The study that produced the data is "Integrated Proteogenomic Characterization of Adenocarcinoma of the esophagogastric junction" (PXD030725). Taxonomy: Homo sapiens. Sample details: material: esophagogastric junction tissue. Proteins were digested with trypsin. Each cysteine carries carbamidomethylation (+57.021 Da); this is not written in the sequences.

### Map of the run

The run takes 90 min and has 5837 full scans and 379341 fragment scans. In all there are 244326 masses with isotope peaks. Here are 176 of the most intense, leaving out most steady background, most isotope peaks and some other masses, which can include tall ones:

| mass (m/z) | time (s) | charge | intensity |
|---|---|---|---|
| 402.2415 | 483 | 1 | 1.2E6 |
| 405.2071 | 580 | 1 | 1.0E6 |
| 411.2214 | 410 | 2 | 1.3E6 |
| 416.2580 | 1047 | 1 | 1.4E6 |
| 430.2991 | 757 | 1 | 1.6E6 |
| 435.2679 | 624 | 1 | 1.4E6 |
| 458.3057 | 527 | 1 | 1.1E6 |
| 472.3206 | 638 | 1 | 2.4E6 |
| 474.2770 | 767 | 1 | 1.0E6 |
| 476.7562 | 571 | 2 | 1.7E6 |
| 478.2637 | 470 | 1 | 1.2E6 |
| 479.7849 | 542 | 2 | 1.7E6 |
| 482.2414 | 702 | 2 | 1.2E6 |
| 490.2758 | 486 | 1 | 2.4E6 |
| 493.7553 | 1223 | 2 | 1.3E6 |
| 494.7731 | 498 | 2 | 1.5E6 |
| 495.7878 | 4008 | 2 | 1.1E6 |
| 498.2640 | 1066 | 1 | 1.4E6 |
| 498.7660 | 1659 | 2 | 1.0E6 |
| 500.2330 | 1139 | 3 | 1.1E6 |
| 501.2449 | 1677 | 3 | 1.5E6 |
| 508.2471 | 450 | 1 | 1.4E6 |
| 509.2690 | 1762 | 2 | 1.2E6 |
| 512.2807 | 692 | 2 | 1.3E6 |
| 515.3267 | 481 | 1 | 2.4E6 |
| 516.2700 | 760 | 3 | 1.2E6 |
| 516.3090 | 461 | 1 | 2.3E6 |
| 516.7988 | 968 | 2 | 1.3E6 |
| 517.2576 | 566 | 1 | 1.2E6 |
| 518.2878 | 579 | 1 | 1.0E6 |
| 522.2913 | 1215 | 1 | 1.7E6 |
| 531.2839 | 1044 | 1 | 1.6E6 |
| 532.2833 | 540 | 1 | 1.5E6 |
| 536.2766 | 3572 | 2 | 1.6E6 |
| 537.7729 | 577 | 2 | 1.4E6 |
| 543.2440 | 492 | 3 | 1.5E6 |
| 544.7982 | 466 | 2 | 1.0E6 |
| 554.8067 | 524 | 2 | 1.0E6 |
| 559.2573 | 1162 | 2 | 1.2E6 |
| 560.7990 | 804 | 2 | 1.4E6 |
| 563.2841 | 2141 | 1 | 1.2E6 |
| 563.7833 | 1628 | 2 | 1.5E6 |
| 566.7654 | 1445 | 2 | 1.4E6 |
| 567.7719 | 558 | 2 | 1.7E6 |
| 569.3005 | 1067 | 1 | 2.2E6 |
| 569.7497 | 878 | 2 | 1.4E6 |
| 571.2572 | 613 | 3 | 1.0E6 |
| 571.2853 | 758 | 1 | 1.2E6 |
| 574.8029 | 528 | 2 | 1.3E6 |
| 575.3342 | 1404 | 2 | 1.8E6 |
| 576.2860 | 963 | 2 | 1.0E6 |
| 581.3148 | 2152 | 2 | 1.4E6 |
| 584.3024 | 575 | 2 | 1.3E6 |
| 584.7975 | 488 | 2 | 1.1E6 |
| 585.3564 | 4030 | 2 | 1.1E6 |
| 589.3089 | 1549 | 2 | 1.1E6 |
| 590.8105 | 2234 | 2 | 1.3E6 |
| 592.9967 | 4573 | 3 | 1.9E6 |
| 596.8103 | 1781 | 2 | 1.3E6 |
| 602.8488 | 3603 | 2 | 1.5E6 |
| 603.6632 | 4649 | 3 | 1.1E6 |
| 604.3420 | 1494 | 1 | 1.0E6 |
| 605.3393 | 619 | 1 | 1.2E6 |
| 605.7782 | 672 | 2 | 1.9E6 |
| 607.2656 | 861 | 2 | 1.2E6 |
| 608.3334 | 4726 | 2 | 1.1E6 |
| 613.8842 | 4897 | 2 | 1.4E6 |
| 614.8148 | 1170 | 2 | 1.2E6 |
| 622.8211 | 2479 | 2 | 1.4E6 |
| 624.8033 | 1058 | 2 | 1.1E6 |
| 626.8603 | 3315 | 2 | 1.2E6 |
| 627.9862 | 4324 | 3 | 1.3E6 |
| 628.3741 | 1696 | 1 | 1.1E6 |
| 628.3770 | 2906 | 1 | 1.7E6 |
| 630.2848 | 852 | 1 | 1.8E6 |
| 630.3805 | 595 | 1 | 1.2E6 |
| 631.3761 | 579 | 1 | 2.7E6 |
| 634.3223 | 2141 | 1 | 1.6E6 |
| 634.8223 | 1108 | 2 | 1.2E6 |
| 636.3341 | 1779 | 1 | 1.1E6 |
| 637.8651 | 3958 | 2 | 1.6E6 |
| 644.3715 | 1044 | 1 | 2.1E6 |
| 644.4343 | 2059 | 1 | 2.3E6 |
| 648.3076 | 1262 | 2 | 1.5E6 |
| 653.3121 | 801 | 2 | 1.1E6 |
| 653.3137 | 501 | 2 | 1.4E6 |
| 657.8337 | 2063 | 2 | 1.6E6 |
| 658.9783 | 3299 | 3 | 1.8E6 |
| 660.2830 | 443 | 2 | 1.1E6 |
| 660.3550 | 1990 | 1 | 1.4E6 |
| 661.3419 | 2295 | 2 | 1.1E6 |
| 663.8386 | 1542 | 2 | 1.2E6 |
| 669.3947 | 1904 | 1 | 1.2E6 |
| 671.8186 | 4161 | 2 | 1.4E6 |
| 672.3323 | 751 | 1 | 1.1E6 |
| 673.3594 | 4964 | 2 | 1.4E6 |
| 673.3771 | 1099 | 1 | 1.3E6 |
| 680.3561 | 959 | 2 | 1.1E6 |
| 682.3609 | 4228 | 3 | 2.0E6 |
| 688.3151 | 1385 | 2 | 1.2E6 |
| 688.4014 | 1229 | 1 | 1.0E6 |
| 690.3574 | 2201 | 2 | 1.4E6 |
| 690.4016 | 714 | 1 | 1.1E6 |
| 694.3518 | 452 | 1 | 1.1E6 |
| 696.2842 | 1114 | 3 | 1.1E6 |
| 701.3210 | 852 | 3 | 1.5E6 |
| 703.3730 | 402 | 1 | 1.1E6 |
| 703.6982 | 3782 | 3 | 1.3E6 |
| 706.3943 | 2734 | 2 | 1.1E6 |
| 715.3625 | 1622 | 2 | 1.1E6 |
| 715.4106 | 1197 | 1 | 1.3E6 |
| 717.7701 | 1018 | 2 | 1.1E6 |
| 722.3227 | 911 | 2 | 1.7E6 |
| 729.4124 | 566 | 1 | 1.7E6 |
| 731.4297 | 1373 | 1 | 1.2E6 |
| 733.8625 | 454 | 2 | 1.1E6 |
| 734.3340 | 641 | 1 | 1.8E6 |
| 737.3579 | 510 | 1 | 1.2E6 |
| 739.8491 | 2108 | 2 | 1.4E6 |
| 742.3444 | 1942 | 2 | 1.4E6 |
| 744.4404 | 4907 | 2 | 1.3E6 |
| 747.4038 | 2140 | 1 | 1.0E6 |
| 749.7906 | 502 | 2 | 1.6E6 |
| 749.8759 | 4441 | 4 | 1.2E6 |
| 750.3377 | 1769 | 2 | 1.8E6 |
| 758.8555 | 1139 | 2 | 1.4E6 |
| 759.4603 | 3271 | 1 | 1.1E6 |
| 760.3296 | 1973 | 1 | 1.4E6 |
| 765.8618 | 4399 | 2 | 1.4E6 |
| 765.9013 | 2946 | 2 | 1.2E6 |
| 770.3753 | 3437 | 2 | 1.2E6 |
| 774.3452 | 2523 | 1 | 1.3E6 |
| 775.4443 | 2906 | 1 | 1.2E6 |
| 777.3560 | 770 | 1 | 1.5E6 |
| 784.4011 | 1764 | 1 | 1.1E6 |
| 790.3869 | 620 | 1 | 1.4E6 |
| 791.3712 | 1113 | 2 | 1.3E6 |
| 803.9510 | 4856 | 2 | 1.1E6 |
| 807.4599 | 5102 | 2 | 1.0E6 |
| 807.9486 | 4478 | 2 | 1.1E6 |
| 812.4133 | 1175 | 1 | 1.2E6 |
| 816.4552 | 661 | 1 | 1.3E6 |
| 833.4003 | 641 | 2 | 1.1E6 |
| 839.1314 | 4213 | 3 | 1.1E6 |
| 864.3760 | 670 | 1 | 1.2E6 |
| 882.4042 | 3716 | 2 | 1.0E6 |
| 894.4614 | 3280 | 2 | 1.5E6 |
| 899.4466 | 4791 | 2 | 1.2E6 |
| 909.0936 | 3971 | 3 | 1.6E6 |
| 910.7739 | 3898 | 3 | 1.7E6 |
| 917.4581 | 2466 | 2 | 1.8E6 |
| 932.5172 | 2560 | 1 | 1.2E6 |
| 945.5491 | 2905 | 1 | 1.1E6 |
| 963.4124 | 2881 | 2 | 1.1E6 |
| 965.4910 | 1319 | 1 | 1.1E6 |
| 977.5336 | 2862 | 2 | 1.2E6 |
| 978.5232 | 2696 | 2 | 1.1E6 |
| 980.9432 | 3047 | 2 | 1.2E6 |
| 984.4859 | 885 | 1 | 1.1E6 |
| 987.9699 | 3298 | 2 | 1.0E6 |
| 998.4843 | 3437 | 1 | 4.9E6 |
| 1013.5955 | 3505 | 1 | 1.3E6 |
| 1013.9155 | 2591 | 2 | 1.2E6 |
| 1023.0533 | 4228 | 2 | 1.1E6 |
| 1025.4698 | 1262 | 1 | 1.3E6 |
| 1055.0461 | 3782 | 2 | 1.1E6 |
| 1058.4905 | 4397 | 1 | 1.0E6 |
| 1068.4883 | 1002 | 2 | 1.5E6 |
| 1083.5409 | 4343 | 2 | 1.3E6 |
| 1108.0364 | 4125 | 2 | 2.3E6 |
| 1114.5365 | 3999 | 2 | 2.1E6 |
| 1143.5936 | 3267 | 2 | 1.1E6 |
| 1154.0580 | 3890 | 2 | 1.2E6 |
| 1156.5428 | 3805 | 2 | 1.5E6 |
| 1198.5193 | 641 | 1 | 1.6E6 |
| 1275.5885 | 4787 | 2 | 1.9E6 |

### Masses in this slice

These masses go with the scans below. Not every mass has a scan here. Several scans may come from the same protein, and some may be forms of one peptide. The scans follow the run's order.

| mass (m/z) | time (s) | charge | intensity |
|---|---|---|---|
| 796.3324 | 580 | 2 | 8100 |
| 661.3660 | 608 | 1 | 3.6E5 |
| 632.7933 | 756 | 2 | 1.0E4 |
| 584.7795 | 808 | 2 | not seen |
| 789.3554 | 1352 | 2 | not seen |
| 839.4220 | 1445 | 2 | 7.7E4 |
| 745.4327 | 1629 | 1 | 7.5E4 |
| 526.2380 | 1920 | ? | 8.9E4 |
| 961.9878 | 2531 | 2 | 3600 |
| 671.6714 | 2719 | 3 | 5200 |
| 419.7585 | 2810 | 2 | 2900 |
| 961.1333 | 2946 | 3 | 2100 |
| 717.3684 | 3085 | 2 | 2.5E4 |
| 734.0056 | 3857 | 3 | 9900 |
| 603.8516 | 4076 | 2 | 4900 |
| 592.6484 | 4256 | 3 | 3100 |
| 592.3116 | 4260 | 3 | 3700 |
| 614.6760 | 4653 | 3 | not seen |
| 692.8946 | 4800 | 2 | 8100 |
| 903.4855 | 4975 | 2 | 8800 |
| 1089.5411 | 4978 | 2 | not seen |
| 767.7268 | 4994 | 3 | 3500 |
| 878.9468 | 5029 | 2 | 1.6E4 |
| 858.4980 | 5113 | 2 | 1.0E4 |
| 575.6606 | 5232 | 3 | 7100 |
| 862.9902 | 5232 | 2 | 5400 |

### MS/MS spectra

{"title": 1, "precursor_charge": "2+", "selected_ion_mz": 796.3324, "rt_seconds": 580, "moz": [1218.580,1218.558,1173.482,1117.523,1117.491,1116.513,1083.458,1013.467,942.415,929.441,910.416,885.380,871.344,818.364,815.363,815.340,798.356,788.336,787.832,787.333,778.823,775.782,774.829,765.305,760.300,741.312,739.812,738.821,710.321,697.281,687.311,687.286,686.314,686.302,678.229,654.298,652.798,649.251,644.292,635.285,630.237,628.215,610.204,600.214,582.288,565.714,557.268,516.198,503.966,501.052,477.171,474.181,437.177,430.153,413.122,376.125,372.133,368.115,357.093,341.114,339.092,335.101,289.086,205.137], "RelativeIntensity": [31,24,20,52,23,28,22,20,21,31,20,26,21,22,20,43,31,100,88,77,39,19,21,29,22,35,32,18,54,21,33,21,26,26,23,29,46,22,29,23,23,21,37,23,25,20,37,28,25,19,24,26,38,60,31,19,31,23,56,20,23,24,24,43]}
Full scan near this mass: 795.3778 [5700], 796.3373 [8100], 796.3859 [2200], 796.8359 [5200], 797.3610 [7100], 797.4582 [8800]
Peptide call: DGDSTSTLEEHSEGK
Match confidence: high
Peaks accounted for: 557.268 y5; 644.292 y12-17^2; 652.798 y12^2; 686.314 y6; 710.321 y13^2; 738.821 y14^2; 787.333 parent-18^2; 787.832 parent-17^2; 788.336 parent-17^2 M+1; 815.363 y7; 910.416 y8-18; 1116.513 y10

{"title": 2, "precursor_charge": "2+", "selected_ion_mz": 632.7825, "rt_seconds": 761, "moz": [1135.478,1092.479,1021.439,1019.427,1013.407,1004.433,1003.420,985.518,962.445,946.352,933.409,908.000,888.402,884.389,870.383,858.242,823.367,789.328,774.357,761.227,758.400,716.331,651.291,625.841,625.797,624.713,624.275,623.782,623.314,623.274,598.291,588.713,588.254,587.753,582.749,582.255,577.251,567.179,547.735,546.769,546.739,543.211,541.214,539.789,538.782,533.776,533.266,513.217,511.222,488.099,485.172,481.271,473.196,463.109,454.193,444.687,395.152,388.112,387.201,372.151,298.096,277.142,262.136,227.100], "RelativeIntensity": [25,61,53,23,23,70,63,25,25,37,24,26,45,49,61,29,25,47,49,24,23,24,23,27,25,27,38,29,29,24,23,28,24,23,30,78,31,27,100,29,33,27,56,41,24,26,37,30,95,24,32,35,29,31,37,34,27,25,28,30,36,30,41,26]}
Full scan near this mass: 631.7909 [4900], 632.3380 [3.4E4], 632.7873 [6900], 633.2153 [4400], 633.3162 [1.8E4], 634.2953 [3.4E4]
Peptide call: TAAHCFTVDDK
Match confidence: high
Peaks accounted for: 262.136 y2; 511.222 y8^2; 513.217 a5; 541.214 b5; 546.739 y9^2; 582.255 y10^2; 623.782 parent-18^2; 624.275 parent-17^2; 789.328 b7; 870.383 b8-18; 884.389 y7; 888.402 b8; 1003.420 b9; 1004.433 y8-17; 1021.439 y8; 1092.479 y9

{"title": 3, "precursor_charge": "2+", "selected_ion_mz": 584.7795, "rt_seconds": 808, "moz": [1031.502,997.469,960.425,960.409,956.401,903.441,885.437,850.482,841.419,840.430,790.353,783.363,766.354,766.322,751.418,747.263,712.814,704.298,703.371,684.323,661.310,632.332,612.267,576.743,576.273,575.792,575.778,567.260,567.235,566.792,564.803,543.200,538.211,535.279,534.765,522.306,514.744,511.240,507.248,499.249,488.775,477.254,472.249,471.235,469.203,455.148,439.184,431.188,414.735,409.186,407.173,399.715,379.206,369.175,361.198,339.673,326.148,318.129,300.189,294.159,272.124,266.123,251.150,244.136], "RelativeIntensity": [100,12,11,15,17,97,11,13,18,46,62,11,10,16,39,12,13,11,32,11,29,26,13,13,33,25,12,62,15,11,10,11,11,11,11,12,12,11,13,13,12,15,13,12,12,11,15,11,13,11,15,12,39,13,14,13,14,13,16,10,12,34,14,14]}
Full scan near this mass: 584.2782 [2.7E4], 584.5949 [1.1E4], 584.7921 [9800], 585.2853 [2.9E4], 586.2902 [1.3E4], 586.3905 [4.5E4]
Peptide call: HQIEEELDR
Match confidence: high
Peaks accounted for: 266.123 b2; 361.198 b3-18; 379.206 b3; 507.248 y8-18^2; 575.778 parent-18^2; 661.310 y5; 790.353 y6; 903.441 y7; 1031.502 y8

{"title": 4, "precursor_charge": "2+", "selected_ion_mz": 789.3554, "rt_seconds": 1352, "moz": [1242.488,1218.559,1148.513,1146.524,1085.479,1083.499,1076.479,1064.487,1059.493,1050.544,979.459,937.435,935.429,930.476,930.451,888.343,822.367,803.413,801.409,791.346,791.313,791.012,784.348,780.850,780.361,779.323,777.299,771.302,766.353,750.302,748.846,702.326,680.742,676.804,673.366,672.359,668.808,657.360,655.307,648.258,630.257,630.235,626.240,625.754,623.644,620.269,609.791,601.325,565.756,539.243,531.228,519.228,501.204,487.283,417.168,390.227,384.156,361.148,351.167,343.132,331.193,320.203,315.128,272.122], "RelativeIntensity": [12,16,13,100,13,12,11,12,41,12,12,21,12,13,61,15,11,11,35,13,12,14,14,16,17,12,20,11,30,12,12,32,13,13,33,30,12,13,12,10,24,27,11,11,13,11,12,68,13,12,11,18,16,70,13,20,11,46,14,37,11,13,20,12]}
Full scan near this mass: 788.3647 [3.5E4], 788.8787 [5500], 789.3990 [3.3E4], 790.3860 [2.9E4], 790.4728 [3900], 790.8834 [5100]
Peptide call: SSWASEEEANPAATK
Match confidence: high
Peaks accounted for: 315.128 EAN internal; 343.132 b3-18; 361.148 b3; 390.227 y4; 487.283 y5; 501.204 b5-18; 519.228 b5; 601.325 y6; 630.257 b6-18; 648.258 b6; 672.359 y7; 702.326 y13^2; 777.299 b7; 780.361 parent-18^2; 780.850 parent-17^2; 801.409 y8; 888.343 b8-18; 930.451 y9; 1059.493 y10; 1146.524 y11; 1242.488 b12-17

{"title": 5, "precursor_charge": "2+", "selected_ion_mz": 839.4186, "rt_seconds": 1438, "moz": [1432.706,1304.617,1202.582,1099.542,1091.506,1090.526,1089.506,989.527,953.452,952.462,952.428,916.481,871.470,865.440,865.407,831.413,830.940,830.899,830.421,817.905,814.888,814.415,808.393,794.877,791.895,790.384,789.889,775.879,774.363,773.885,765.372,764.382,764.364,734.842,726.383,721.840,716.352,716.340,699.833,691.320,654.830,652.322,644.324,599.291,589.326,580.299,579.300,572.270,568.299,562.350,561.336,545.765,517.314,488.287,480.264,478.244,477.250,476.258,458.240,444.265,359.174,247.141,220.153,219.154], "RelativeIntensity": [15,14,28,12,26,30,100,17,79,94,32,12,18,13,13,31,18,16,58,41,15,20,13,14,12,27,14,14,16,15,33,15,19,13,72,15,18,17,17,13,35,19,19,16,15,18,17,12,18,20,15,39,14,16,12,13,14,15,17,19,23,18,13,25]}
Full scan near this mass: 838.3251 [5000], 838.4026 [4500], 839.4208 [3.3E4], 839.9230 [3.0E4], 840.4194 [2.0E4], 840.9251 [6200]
Peptide call: VFQTLHSTGQSSMVR
Match confidence: high
Peaks accounted for: 247.141 b2; 458.240 b4-18; 476.258 b4; 477.250 b9-18^2; 561.336 a5; 579.300 y5; 589.326 b5; 652.322 y12^2; 716.352 y13^2; 726.383 b6; 764.364 y7; 789.889 y14^2; 830.421 parent-18^2; 830.899 parent-17^2; 865.407 y8; 952.462 y9; 1089.506 y10; 1099.542 b10; 1202.582 y11

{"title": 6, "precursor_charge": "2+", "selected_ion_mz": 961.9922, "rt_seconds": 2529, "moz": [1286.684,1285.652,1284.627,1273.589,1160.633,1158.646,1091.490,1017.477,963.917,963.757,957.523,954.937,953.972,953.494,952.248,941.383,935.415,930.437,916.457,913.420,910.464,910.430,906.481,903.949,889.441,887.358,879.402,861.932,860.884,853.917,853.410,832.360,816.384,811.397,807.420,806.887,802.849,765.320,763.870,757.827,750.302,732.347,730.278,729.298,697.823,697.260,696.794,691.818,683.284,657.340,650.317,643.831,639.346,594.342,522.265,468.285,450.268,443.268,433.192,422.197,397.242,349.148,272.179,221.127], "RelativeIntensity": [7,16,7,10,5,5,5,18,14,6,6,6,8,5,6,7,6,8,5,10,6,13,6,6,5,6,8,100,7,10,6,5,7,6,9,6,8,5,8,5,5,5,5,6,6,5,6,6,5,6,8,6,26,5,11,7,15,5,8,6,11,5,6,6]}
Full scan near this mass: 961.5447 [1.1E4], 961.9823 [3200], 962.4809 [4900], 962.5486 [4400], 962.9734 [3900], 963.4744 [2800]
Peptide call: TVPVAGNPAVSCLEQQPR
Match confidence: fairly high
Peaks accounted for: 397.242 b4; 450.268 b5-18; 468.285 b5; 639.346 b7; 657.340 y5; 763.870 y14^2; 807.420 b9; 853.410 y16-17^2; 853.917 y16-17^2 M+1; 861.932 y16^2; 913.420 y7-17; 930.437 y7; 953.494 parent-17^2; 1017.477 y8; 1284.627 y11

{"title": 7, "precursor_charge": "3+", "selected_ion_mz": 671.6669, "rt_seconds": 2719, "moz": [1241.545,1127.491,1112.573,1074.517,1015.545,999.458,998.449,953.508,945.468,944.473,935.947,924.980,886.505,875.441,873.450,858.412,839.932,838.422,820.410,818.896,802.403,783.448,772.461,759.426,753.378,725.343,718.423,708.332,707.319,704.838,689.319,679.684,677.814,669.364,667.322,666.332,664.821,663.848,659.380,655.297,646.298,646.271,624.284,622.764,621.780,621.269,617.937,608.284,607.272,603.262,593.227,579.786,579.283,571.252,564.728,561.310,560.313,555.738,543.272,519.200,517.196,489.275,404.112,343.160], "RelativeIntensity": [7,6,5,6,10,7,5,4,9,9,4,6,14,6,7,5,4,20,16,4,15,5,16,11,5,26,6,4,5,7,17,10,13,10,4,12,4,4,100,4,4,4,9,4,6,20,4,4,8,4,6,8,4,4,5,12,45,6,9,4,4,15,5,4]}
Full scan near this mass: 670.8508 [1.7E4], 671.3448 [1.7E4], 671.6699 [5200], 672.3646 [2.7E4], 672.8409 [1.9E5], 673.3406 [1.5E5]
Peptide call: VNHCLTICENIVAQSVR
Match confidence: high
Peaks accounted for: 489.275 y4; 555.738 b9-17^2; 560.313 y5; 579.283 y10-18^2; 579.786 y10-17^2; 607.272 b5-17; 621.269 b10^2; 624.284 b5; 659.380 y6; 677.814 b11^2; 707.319 b6-18; 725.343 b6; 772.461 y7; 820.410 b7-18; 838.422 b7; 886.505 y8; 998.449 b8; 1015.545 y9; 1127.491 b9; 1241.545 b10

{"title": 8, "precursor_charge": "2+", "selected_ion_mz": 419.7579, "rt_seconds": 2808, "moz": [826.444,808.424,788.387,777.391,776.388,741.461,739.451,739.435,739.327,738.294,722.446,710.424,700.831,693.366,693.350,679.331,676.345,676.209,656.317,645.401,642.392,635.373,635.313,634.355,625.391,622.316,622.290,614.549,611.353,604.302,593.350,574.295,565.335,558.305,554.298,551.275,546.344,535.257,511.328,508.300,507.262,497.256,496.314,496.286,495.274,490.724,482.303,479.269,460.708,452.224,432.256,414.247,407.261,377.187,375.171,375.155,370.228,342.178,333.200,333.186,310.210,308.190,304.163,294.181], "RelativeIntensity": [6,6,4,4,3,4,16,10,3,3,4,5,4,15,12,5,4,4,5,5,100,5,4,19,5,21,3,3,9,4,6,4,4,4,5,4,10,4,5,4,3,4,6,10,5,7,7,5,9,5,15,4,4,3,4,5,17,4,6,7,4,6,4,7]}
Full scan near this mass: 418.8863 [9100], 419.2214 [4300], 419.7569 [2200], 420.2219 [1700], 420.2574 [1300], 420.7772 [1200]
Peptide call: VPPLVWK
Match confidence: fairly high
Peaks accounted for: 294.181 b3; 310.210 PLV internal; 333.186 y2; 370.228 y6^2; 407.261 b4; 414.247 y3-18; 432.256 y3; 496.286 PLVW internal; 642.392 y5; 739.451 y6

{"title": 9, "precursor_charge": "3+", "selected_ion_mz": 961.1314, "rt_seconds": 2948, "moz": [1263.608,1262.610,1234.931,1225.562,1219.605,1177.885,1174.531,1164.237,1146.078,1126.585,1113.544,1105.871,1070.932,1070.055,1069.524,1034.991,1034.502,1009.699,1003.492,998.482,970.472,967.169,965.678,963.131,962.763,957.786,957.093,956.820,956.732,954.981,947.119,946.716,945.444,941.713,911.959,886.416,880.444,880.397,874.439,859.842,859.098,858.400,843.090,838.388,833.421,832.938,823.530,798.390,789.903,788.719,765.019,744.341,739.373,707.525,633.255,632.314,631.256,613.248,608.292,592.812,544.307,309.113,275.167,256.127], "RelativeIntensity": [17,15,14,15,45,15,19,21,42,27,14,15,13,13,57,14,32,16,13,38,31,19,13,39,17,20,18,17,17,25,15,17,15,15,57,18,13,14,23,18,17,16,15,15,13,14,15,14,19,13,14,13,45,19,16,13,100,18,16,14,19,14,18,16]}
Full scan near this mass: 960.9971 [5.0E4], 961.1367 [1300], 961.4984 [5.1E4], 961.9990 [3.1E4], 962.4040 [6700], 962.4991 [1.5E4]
Peptide call: DEISGELAASSGVSTPGSAGHDIITEQPR
Match confidence: fairly high
Peaks accounted for: 256.127 TPG internal; 613.248 b6-18; 631.256 b6; 739.373 y14^2; 744.341 b7; 789.903 y15^2; 833.421 y16^2; 874.439 y17-17^2; 886.416 b9; 954.981 y19^2; 998.482 y20^2; 1069.524 y22^2; 1219.605 y11-17; 1262.610 y26^2

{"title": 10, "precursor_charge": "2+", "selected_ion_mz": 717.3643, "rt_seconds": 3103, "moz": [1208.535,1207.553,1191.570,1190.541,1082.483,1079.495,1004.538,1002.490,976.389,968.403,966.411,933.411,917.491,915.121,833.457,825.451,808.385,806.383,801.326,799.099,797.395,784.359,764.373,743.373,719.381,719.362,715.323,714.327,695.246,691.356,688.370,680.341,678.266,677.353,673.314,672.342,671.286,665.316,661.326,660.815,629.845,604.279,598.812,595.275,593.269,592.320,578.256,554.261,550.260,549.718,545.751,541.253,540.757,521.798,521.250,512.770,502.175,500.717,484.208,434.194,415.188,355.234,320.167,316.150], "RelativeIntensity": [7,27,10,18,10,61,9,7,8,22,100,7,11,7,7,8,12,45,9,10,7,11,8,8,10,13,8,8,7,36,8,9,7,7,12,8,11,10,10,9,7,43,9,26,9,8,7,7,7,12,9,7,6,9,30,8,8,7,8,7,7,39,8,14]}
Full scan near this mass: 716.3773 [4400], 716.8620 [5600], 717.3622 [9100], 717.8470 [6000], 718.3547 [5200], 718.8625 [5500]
Peptide call: IIQLCDGIMASGR
Match confidence: high
Peaks accounted for: 355.234 b3; 521.250 y5; 595.275 y11-18^2; 604.279 y11^2; 691.356 y7; 743.373 b6; 806.383 y8; 966.411 y9; 1079.495 y10; 1207.553 y11

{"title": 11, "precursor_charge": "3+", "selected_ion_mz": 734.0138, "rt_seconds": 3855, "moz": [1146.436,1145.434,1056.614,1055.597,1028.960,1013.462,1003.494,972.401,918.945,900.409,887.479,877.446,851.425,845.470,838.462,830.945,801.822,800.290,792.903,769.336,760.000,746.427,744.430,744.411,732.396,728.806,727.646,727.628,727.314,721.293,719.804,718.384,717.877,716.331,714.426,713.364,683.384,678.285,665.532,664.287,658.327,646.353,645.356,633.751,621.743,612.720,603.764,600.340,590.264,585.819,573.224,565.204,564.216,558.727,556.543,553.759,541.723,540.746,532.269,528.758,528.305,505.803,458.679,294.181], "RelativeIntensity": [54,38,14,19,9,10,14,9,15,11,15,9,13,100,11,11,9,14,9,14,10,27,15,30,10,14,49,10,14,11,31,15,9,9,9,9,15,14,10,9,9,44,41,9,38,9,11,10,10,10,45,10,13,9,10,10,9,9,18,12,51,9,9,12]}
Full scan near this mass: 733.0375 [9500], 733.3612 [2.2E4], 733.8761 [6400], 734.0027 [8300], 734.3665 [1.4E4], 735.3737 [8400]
Peptide call: MTDGLHNM[Oxidation]GGDPITVIDEIR
Match confidence: fairly high
Peaks accounted for: 458.679 b8^2; 528.305 y9^2; 532.269 y4; 564.216 b11-18^2; 573.224 b11^2; 585.819 y10^2; 621.743 b12^2; 645.356 y5; 678.285 b13^2; 719.804 b14-18^2; 728.806 b14^2; 744.430 y6; 769.336 b7; 845.470 y7; 1013.462 b19^2; 1055.597 y9; 1145.434 b11

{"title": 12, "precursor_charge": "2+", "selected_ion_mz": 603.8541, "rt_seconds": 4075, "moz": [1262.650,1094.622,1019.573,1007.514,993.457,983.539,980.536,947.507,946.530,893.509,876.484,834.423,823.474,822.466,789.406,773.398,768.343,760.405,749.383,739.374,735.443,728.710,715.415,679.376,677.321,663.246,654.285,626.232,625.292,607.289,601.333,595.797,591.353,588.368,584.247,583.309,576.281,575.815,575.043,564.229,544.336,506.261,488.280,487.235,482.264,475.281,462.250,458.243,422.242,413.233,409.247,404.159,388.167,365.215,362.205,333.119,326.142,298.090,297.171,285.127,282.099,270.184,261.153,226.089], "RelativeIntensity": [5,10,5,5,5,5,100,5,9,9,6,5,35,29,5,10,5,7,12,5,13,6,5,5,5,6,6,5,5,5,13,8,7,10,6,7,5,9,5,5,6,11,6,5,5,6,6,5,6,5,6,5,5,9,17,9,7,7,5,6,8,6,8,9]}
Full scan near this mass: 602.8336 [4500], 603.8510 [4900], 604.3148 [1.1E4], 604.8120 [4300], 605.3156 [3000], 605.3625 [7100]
Peptide call: LLSASFLLTGGK
Match confidence: high
Peaks accounted for: 261.153 y3; 362.205 y4; 475.281 y5; 482.264 y10-17^2; 588.368 y6; 601.333 b6-18; 735.443 y7; 822.466 y8; 876.484 y9-17; 893.509 y9; 980.536 y10

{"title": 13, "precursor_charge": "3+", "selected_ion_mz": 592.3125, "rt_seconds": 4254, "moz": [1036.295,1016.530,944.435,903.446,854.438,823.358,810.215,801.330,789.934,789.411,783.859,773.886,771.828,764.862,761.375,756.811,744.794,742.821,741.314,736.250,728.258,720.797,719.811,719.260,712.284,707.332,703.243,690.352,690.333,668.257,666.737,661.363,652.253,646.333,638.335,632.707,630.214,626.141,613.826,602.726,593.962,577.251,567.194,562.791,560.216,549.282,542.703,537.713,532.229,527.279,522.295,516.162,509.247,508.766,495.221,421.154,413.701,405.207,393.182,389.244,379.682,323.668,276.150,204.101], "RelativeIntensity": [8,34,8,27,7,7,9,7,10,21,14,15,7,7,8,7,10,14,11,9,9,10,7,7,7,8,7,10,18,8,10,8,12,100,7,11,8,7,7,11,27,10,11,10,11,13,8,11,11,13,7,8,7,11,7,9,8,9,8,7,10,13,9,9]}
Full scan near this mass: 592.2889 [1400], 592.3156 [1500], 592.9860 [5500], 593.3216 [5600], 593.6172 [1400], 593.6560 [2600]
Peptide call: CRPYLVNLLPCLTR
Match confidence: high
Peaks accounted for: 323.668 y5^2; 389.244 y3; 508.766 b8^2; 549.282 y4; 560.216 b4-17; 577.251 b4; 613.826 b10^2; 646.333 y5; 690.333 b5; 789.411 b6; 903.446 b7; 1016.530 b8

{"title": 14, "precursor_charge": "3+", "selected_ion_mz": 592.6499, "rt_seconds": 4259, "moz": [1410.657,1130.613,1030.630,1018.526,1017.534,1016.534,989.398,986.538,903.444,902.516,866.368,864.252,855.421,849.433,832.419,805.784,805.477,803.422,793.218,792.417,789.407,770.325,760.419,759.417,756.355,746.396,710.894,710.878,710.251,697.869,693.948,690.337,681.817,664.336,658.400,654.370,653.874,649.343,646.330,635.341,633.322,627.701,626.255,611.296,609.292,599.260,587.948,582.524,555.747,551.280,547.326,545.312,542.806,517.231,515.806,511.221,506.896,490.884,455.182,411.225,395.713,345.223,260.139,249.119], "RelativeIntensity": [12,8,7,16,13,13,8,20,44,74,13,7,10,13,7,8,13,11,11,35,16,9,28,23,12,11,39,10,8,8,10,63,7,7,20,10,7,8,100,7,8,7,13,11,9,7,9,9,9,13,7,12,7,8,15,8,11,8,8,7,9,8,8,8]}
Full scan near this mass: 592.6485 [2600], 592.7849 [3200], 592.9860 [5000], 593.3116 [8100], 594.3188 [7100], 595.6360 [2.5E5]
Peptide call: CRPYLVNLLPCLTR via the M+1 peak
Match confidence: fairly high
Peaks accounted for: 646.330 y5; 690.337 b5; 759.417 y6; 760.419 y6 M+1; 789.407 b6; 792.417 b13-17^2; 903.444 b7; 986.538 y8; 1016.534 b8; 1017.534 b8 M+1

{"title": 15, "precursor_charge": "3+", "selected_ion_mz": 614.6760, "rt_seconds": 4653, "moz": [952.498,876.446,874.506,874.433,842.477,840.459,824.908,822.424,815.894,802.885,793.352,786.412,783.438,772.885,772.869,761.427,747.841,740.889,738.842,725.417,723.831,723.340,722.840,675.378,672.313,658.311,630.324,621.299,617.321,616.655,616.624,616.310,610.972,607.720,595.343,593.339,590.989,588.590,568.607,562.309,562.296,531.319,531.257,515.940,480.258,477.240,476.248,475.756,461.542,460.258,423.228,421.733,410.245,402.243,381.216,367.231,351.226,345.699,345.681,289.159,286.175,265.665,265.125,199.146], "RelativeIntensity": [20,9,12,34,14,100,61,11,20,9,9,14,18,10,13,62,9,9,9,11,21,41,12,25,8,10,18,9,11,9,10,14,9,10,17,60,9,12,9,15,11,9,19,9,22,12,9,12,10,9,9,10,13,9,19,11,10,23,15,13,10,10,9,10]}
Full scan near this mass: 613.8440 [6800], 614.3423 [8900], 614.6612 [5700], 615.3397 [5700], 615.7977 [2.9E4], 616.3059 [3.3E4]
Peptide call: AVTHAIPALQPIVHDLF
Match confidence: high
Peaks accounted for: 345.699 b7^2; 381.216 b8^2; 475.756 y8-18^2; 476.248 y8-17^2; 480.258 b5; 531.257 y4; 562.296 PIVHD internal; 593.339 b6; 630.324 y5; 675.378 PIVHDL internal; 761.427 b8; 840.459 y7; 874.506 b9

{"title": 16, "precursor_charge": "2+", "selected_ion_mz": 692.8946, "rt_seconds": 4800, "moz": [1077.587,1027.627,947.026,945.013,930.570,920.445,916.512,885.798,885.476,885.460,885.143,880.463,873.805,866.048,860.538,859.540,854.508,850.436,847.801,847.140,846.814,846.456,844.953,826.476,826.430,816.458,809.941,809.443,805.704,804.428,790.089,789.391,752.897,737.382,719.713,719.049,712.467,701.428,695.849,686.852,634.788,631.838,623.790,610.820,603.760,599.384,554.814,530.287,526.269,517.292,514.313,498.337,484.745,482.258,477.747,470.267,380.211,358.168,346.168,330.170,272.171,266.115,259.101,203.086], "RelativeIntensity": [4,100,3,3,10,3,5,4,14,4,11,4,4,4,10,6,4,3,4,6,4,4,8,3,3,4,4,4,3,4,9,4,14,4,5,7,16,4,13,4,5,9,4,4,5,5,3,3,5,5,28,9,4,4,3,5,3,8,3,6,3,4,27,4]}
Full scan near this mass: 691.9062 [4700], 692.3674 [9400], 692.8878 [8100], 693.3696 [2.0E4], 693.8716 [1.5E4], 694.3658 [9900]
Peptide call: NSGVPAFLTPLLR
Match confidence: high
Peaks accounted for: 259.101 b3; 358.168 b4; 498.337 y4; 514.313 y9^2; 526.269 b6; 599.384 y5; 712.467 y6; 859.540 y7; 930.570 y8; 1027.627 y9

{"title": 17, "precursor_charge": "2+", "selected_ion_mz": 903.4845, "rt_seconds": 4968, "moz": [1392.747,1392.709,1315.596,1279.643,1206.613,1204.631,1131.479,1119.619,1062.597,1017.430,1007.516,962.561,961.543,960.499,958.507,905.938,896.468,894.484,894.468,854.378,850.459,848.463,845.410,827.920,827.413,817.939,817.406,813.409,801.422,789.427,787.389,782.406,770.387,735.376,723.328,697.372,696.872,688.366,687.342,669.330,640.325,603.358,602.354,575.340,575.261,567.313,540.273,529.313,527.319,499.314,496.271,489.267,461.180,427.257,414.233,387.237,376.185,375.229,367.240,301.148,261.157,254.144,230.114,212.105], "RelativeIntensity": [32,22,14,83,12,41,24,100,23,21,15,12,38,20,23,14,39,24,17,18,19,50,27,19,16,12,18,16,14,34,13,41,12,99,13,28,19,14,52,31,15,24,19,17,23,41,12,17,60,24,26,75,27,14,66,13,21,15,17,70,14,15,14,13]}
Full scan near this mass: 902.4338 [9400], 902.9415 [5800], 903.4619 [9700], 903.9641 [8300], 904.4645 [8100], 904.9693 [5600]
Peptide call: GATAILCGTLICSILSR
Match confidence: high
Peaks accounted for: 212.105 b3-18; 230.114 b3; 301.148 b4; 375.229 y3; 414.233 b5; 527.319 b6; 575.340 y5; 640.325 y11^2; 669.330 b7-18; 687.342 b7; 688.366 y12-17^2; 696.872 y12^2; 697.372 y12^2 M+1; 735.376 y6; 827.413 b9-18; 845.410 b9; 848.463 y7; 894.484 parent-18^2; 958.507 b10; 961.543 y8; 1062.597 y9; 1119.619 y10; 1279.643 y11; 1392.747 y12

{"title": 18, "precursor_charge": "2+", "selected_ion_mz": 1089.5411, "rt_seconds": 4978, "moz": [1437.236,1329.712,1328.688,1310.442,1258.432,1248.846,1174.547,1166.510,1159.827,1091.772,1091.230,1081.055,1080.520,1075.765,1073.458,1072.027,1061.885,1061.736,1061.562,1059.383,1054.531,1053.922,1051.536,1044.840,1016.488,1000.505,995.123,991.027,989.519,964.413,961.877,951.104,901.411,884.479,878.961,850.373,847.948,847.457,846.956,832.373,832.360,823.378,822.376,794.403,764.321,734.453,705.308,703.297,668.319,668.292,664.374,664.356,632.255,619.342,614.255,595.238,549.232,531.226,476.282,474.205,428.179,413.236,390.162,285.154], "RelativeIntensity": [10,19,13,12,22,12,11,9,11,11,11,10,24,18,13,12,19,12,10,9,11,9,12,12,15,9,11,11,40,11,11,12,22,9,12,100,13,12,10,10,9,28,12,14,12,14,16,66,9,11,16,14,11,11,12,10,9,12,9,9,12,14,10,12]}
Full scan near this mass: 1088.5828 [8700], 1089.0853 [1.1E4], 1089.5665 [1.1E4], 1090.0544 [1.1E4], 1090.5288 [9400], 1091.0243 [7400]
Peptide call: PGGDFGTAFPEIPVEFLQEK
Match confidence: fairly high
Peaks accounted for: 474.205 b5; 531.226 b6; 614.255 b7-18; 632.255 b7; 664.374 y5; 703.297 b8; 822.376 a9; 832.360 b9-18; 850.373 b9; 989.519 y8; 1080.520 parent-18^2; 1328.688 y11

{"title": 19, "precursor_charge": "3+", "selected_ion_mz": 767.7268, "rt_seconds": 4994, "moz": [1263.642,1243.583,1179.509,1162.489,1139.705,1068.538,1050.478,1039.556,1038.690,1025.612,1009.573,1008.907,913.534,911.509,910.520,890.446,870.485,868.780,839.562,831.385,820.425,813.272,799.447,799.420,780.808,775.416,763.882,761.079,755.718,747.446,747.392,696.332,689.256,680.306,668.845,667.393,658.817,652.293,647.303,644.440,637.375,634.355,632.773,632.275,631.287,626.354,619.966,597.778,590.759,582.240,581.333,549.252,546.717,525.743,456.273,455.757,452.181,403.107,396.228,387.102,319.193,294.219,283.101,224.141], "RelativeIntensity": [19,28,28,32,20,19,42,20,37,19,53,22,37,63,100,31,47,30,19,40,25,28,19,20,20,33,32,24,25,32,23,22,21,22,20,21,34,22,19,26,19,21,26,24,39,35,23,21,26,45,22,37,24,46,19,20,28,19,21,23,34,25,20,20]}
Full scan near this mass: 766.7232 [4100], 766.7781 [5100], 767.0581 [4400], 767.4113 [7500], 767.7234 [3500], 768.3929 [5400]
Peptide call: VGALHGVLYVLECDLLDDTAK
Match confidence: high
Peaks accounted for: 319.193 y3; 455.757 b9^2; 525.743 y9^2; 549.252 y5; 626.354 b12^2; 634.355 b7; 696.332 y12^2; 747.446 b8; 763.882 b14^2; 775.416 y7; 820.425 b15^2; 890.446 y8; 910.520 b9; 1009.573 b10; 1050.478 y9; 1162.489 y10-17; 1179.509 y10

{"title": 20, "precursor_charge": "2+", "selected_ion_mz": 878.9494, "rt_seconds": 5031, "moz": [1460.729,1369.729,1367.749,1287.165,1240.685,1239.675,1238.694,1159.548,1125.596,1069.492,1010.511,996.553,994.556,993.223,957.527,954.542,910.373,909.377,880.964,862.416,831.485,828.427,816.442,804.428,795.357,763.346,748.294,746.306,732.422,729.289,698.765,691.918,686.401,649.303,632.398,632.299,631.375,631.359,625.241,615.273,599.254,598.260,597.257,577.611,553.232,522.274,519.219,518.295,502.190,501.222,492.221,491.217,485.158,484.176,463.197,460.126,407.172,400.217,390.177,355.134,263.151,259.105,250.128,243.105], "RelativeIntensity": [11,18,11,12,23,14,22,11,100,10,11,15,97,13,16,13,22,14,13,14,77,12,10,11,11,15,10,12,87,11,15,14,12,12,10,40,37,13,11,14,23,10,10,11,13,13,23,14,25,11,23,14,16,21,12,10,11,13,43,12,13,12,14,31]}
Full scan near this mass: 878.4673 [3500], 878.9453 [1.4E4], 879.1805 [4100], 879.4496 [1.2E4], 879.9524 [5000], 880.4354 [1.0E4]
Peptide call: NQFELMYVTLTELR
Match confidence: high
Peaks accounted for: 243.105 b2; 390.177 b3; 400.217 y3-17; 502.190 b4-17; 518.295 y4; 519.219 b4; 615.273 b5-17; 631.375 y5; 632.299 b5; 732.422 y6; 746.306 b6-17; 763.346 b6; 831.485 y7; 909.377 b7-17; 994.556 y8; 1125.596 y9; 1238.694 y10; 1367.749 y11

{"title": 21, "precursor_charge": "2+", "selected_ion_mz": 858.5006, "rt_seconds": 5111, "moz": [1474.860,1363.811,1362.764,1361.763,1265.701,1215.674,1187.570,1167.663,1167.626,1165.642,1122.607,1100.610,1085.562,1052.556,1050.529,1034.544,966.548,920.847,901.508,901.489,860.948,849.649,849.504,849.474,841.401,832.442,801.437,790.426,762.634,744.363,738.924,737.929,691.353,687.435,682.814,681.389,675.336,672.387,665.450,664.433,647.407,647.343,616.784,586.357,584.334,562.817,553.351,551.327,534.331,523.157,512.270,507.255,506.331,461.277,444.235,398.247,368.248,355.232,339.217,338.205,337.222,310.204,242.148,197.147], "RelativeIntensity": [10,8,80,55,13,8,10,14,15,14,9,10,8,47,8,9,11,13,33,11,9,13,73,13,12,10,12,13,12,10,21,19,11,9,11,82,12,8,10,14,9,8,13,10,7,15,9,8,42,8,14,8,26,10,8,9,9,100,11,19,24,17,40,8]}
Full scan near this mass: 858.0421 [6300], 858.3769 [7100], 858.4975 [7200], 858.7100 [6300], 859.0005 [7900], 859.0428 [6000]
Peptide call: QLIPVISDYLLSNLK
Match confidence: fairly high
Peaks accounted for: 242.148 b2; 337.222 b3-18; 338.205 b3-17; 355.232 b3; 461.277 y4; 512.270 PVISD internal; 534.331 b5-17; 647.407 b6-17; 664.433 b6; 672.387 y12-18^2; 675.336 PVISDY internal; 681.389 y12^2; 687.435 y6; 737.929 y13^2; 849.474 b8-17; 849.504 parent-18^2; 1034.544 y9-18; 1052.556 y9; 1165.642 y10; 1361.763 y12; 1362.764 y12 M+1; 1474.860 y13

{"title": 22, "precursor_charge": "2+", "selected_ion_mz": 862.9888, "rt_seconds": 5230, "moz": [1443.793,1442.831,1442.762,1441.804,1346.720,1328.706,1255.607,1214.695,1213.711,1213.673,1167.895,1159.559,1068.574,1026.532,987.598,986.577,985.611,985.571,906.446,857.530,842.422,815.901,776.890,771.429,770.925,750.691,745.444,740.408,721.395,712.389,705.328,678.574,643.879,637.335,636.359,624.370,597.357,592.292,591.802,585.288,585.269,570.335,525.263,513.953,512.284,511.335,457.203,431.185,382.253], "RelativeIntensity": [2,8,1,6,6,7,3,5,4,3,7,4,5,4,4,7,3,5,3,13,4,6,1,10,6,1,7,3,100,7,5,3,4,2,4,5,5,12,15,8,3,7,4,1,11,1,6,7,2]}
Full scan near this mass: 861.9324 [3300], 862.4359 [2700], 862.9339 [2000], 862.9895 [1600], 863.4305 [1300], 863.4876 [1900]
Peptide call: ALVPMVEQLFSHLLK
Match confidence: fairly high
Peaks accounted for: 512.284 b5; 585.269 PMVEQ internal; 712.389 y12-18^2; 721.395 y12^2; 740.408 b7; 770.925 y13^2; 771.429 y13^2 M+1; 857.530 y7; 985.571 y8; 1213.711 y10; 1441.804 y12

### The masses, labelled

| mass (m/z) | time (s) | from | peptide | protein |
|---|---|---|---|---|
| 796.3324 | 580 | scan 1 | DGDSTSTLEEHSEGK | HTT |
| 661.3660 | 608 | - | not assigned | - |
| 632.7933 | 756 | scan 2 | TAAHCFTVDDK | CFB |
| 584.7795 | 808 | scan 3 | HQIEEELDR | HTT |
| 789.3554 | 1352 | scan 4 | SSWASEEEANPAATK | HTT |
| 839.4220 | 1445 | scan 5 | VFQTLHSTGQSSMVR | HTT |
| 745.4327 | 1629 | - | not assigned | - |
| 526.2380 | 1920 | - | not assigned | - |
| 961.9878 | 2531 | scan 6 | TVPVAGNPAVSCLEQQPR | HTT |
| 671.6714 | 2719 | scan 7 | VNHCLTICENIVAQSVR | HTT |
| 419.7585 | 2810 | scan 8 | VPPLVWK | HTT |
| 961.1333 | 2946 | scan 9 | DEISGELAASSGVSTPGSAGHDIITEQPR | HTT |
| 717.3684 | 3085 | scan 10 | IIQLCDGIMASGR | HTT |
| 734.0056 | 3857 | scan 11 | MTDGLHNM[Oxidation]GGDPITVIDEIR | CFB |
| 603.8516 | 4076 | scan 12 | LLSASFLLTGGK | HTT |
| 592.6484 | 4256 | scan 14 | CRPYLVNLLPCLTR via the M+1 peak | HTT |
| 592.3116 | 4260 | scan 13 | CRPYLVNLLPCLTR | HTT |
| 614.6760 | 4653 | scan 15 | AVTHAIPALQPIVHDLF | HTT |
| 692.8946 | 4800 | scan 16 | NSGVPAFLTPLLR | HTT |
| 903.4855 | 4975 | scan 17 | GATAILCGTLICSILSR | HTT |
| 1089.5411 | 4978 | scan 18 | PGGDFGTAFPEIPVEFLQEK | HTT |
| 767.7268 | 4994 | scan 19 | VGALHGVLYVLECDLLDDTAK | HTT |
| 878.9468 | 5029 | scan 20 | NQFELMYVTLTELR | HTT |
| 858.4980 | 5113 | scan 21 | QLIPVISDYLLSNLK | HTT |
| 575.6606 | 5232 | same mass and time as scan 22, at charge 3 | ALVPMVEQLFSHLLK | HTT |
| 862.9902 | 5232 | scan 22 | ALVPMVEQLFSHLLK | HTT |

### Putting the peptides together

- Scans 1, 3, 4, 5, 6, 7, 8, 9, 10, 12, 13, 14, 15, 16, 17, 18, 19, 20, 21 and 22: 19 peptides of Huntingtin (HTT, P42858). These scans cover residues 100-116, 202-215, 472-500, 687-698, 766-782, 1107-1121, 1133-1147, 1520-1532, 1534-1550, 1716-1730, 2381-2393, 2411-2417, 2424-2443, 2515-2532, 2715-2728, 2780-2815, 3019-3033 and 3101-3109 of its 3142 residues.
- Scans 2 and 11: 2 peptides of Complement factor B (CFB, P00751). These scans cover residues 387-406 and 523-533 of its 764 residues.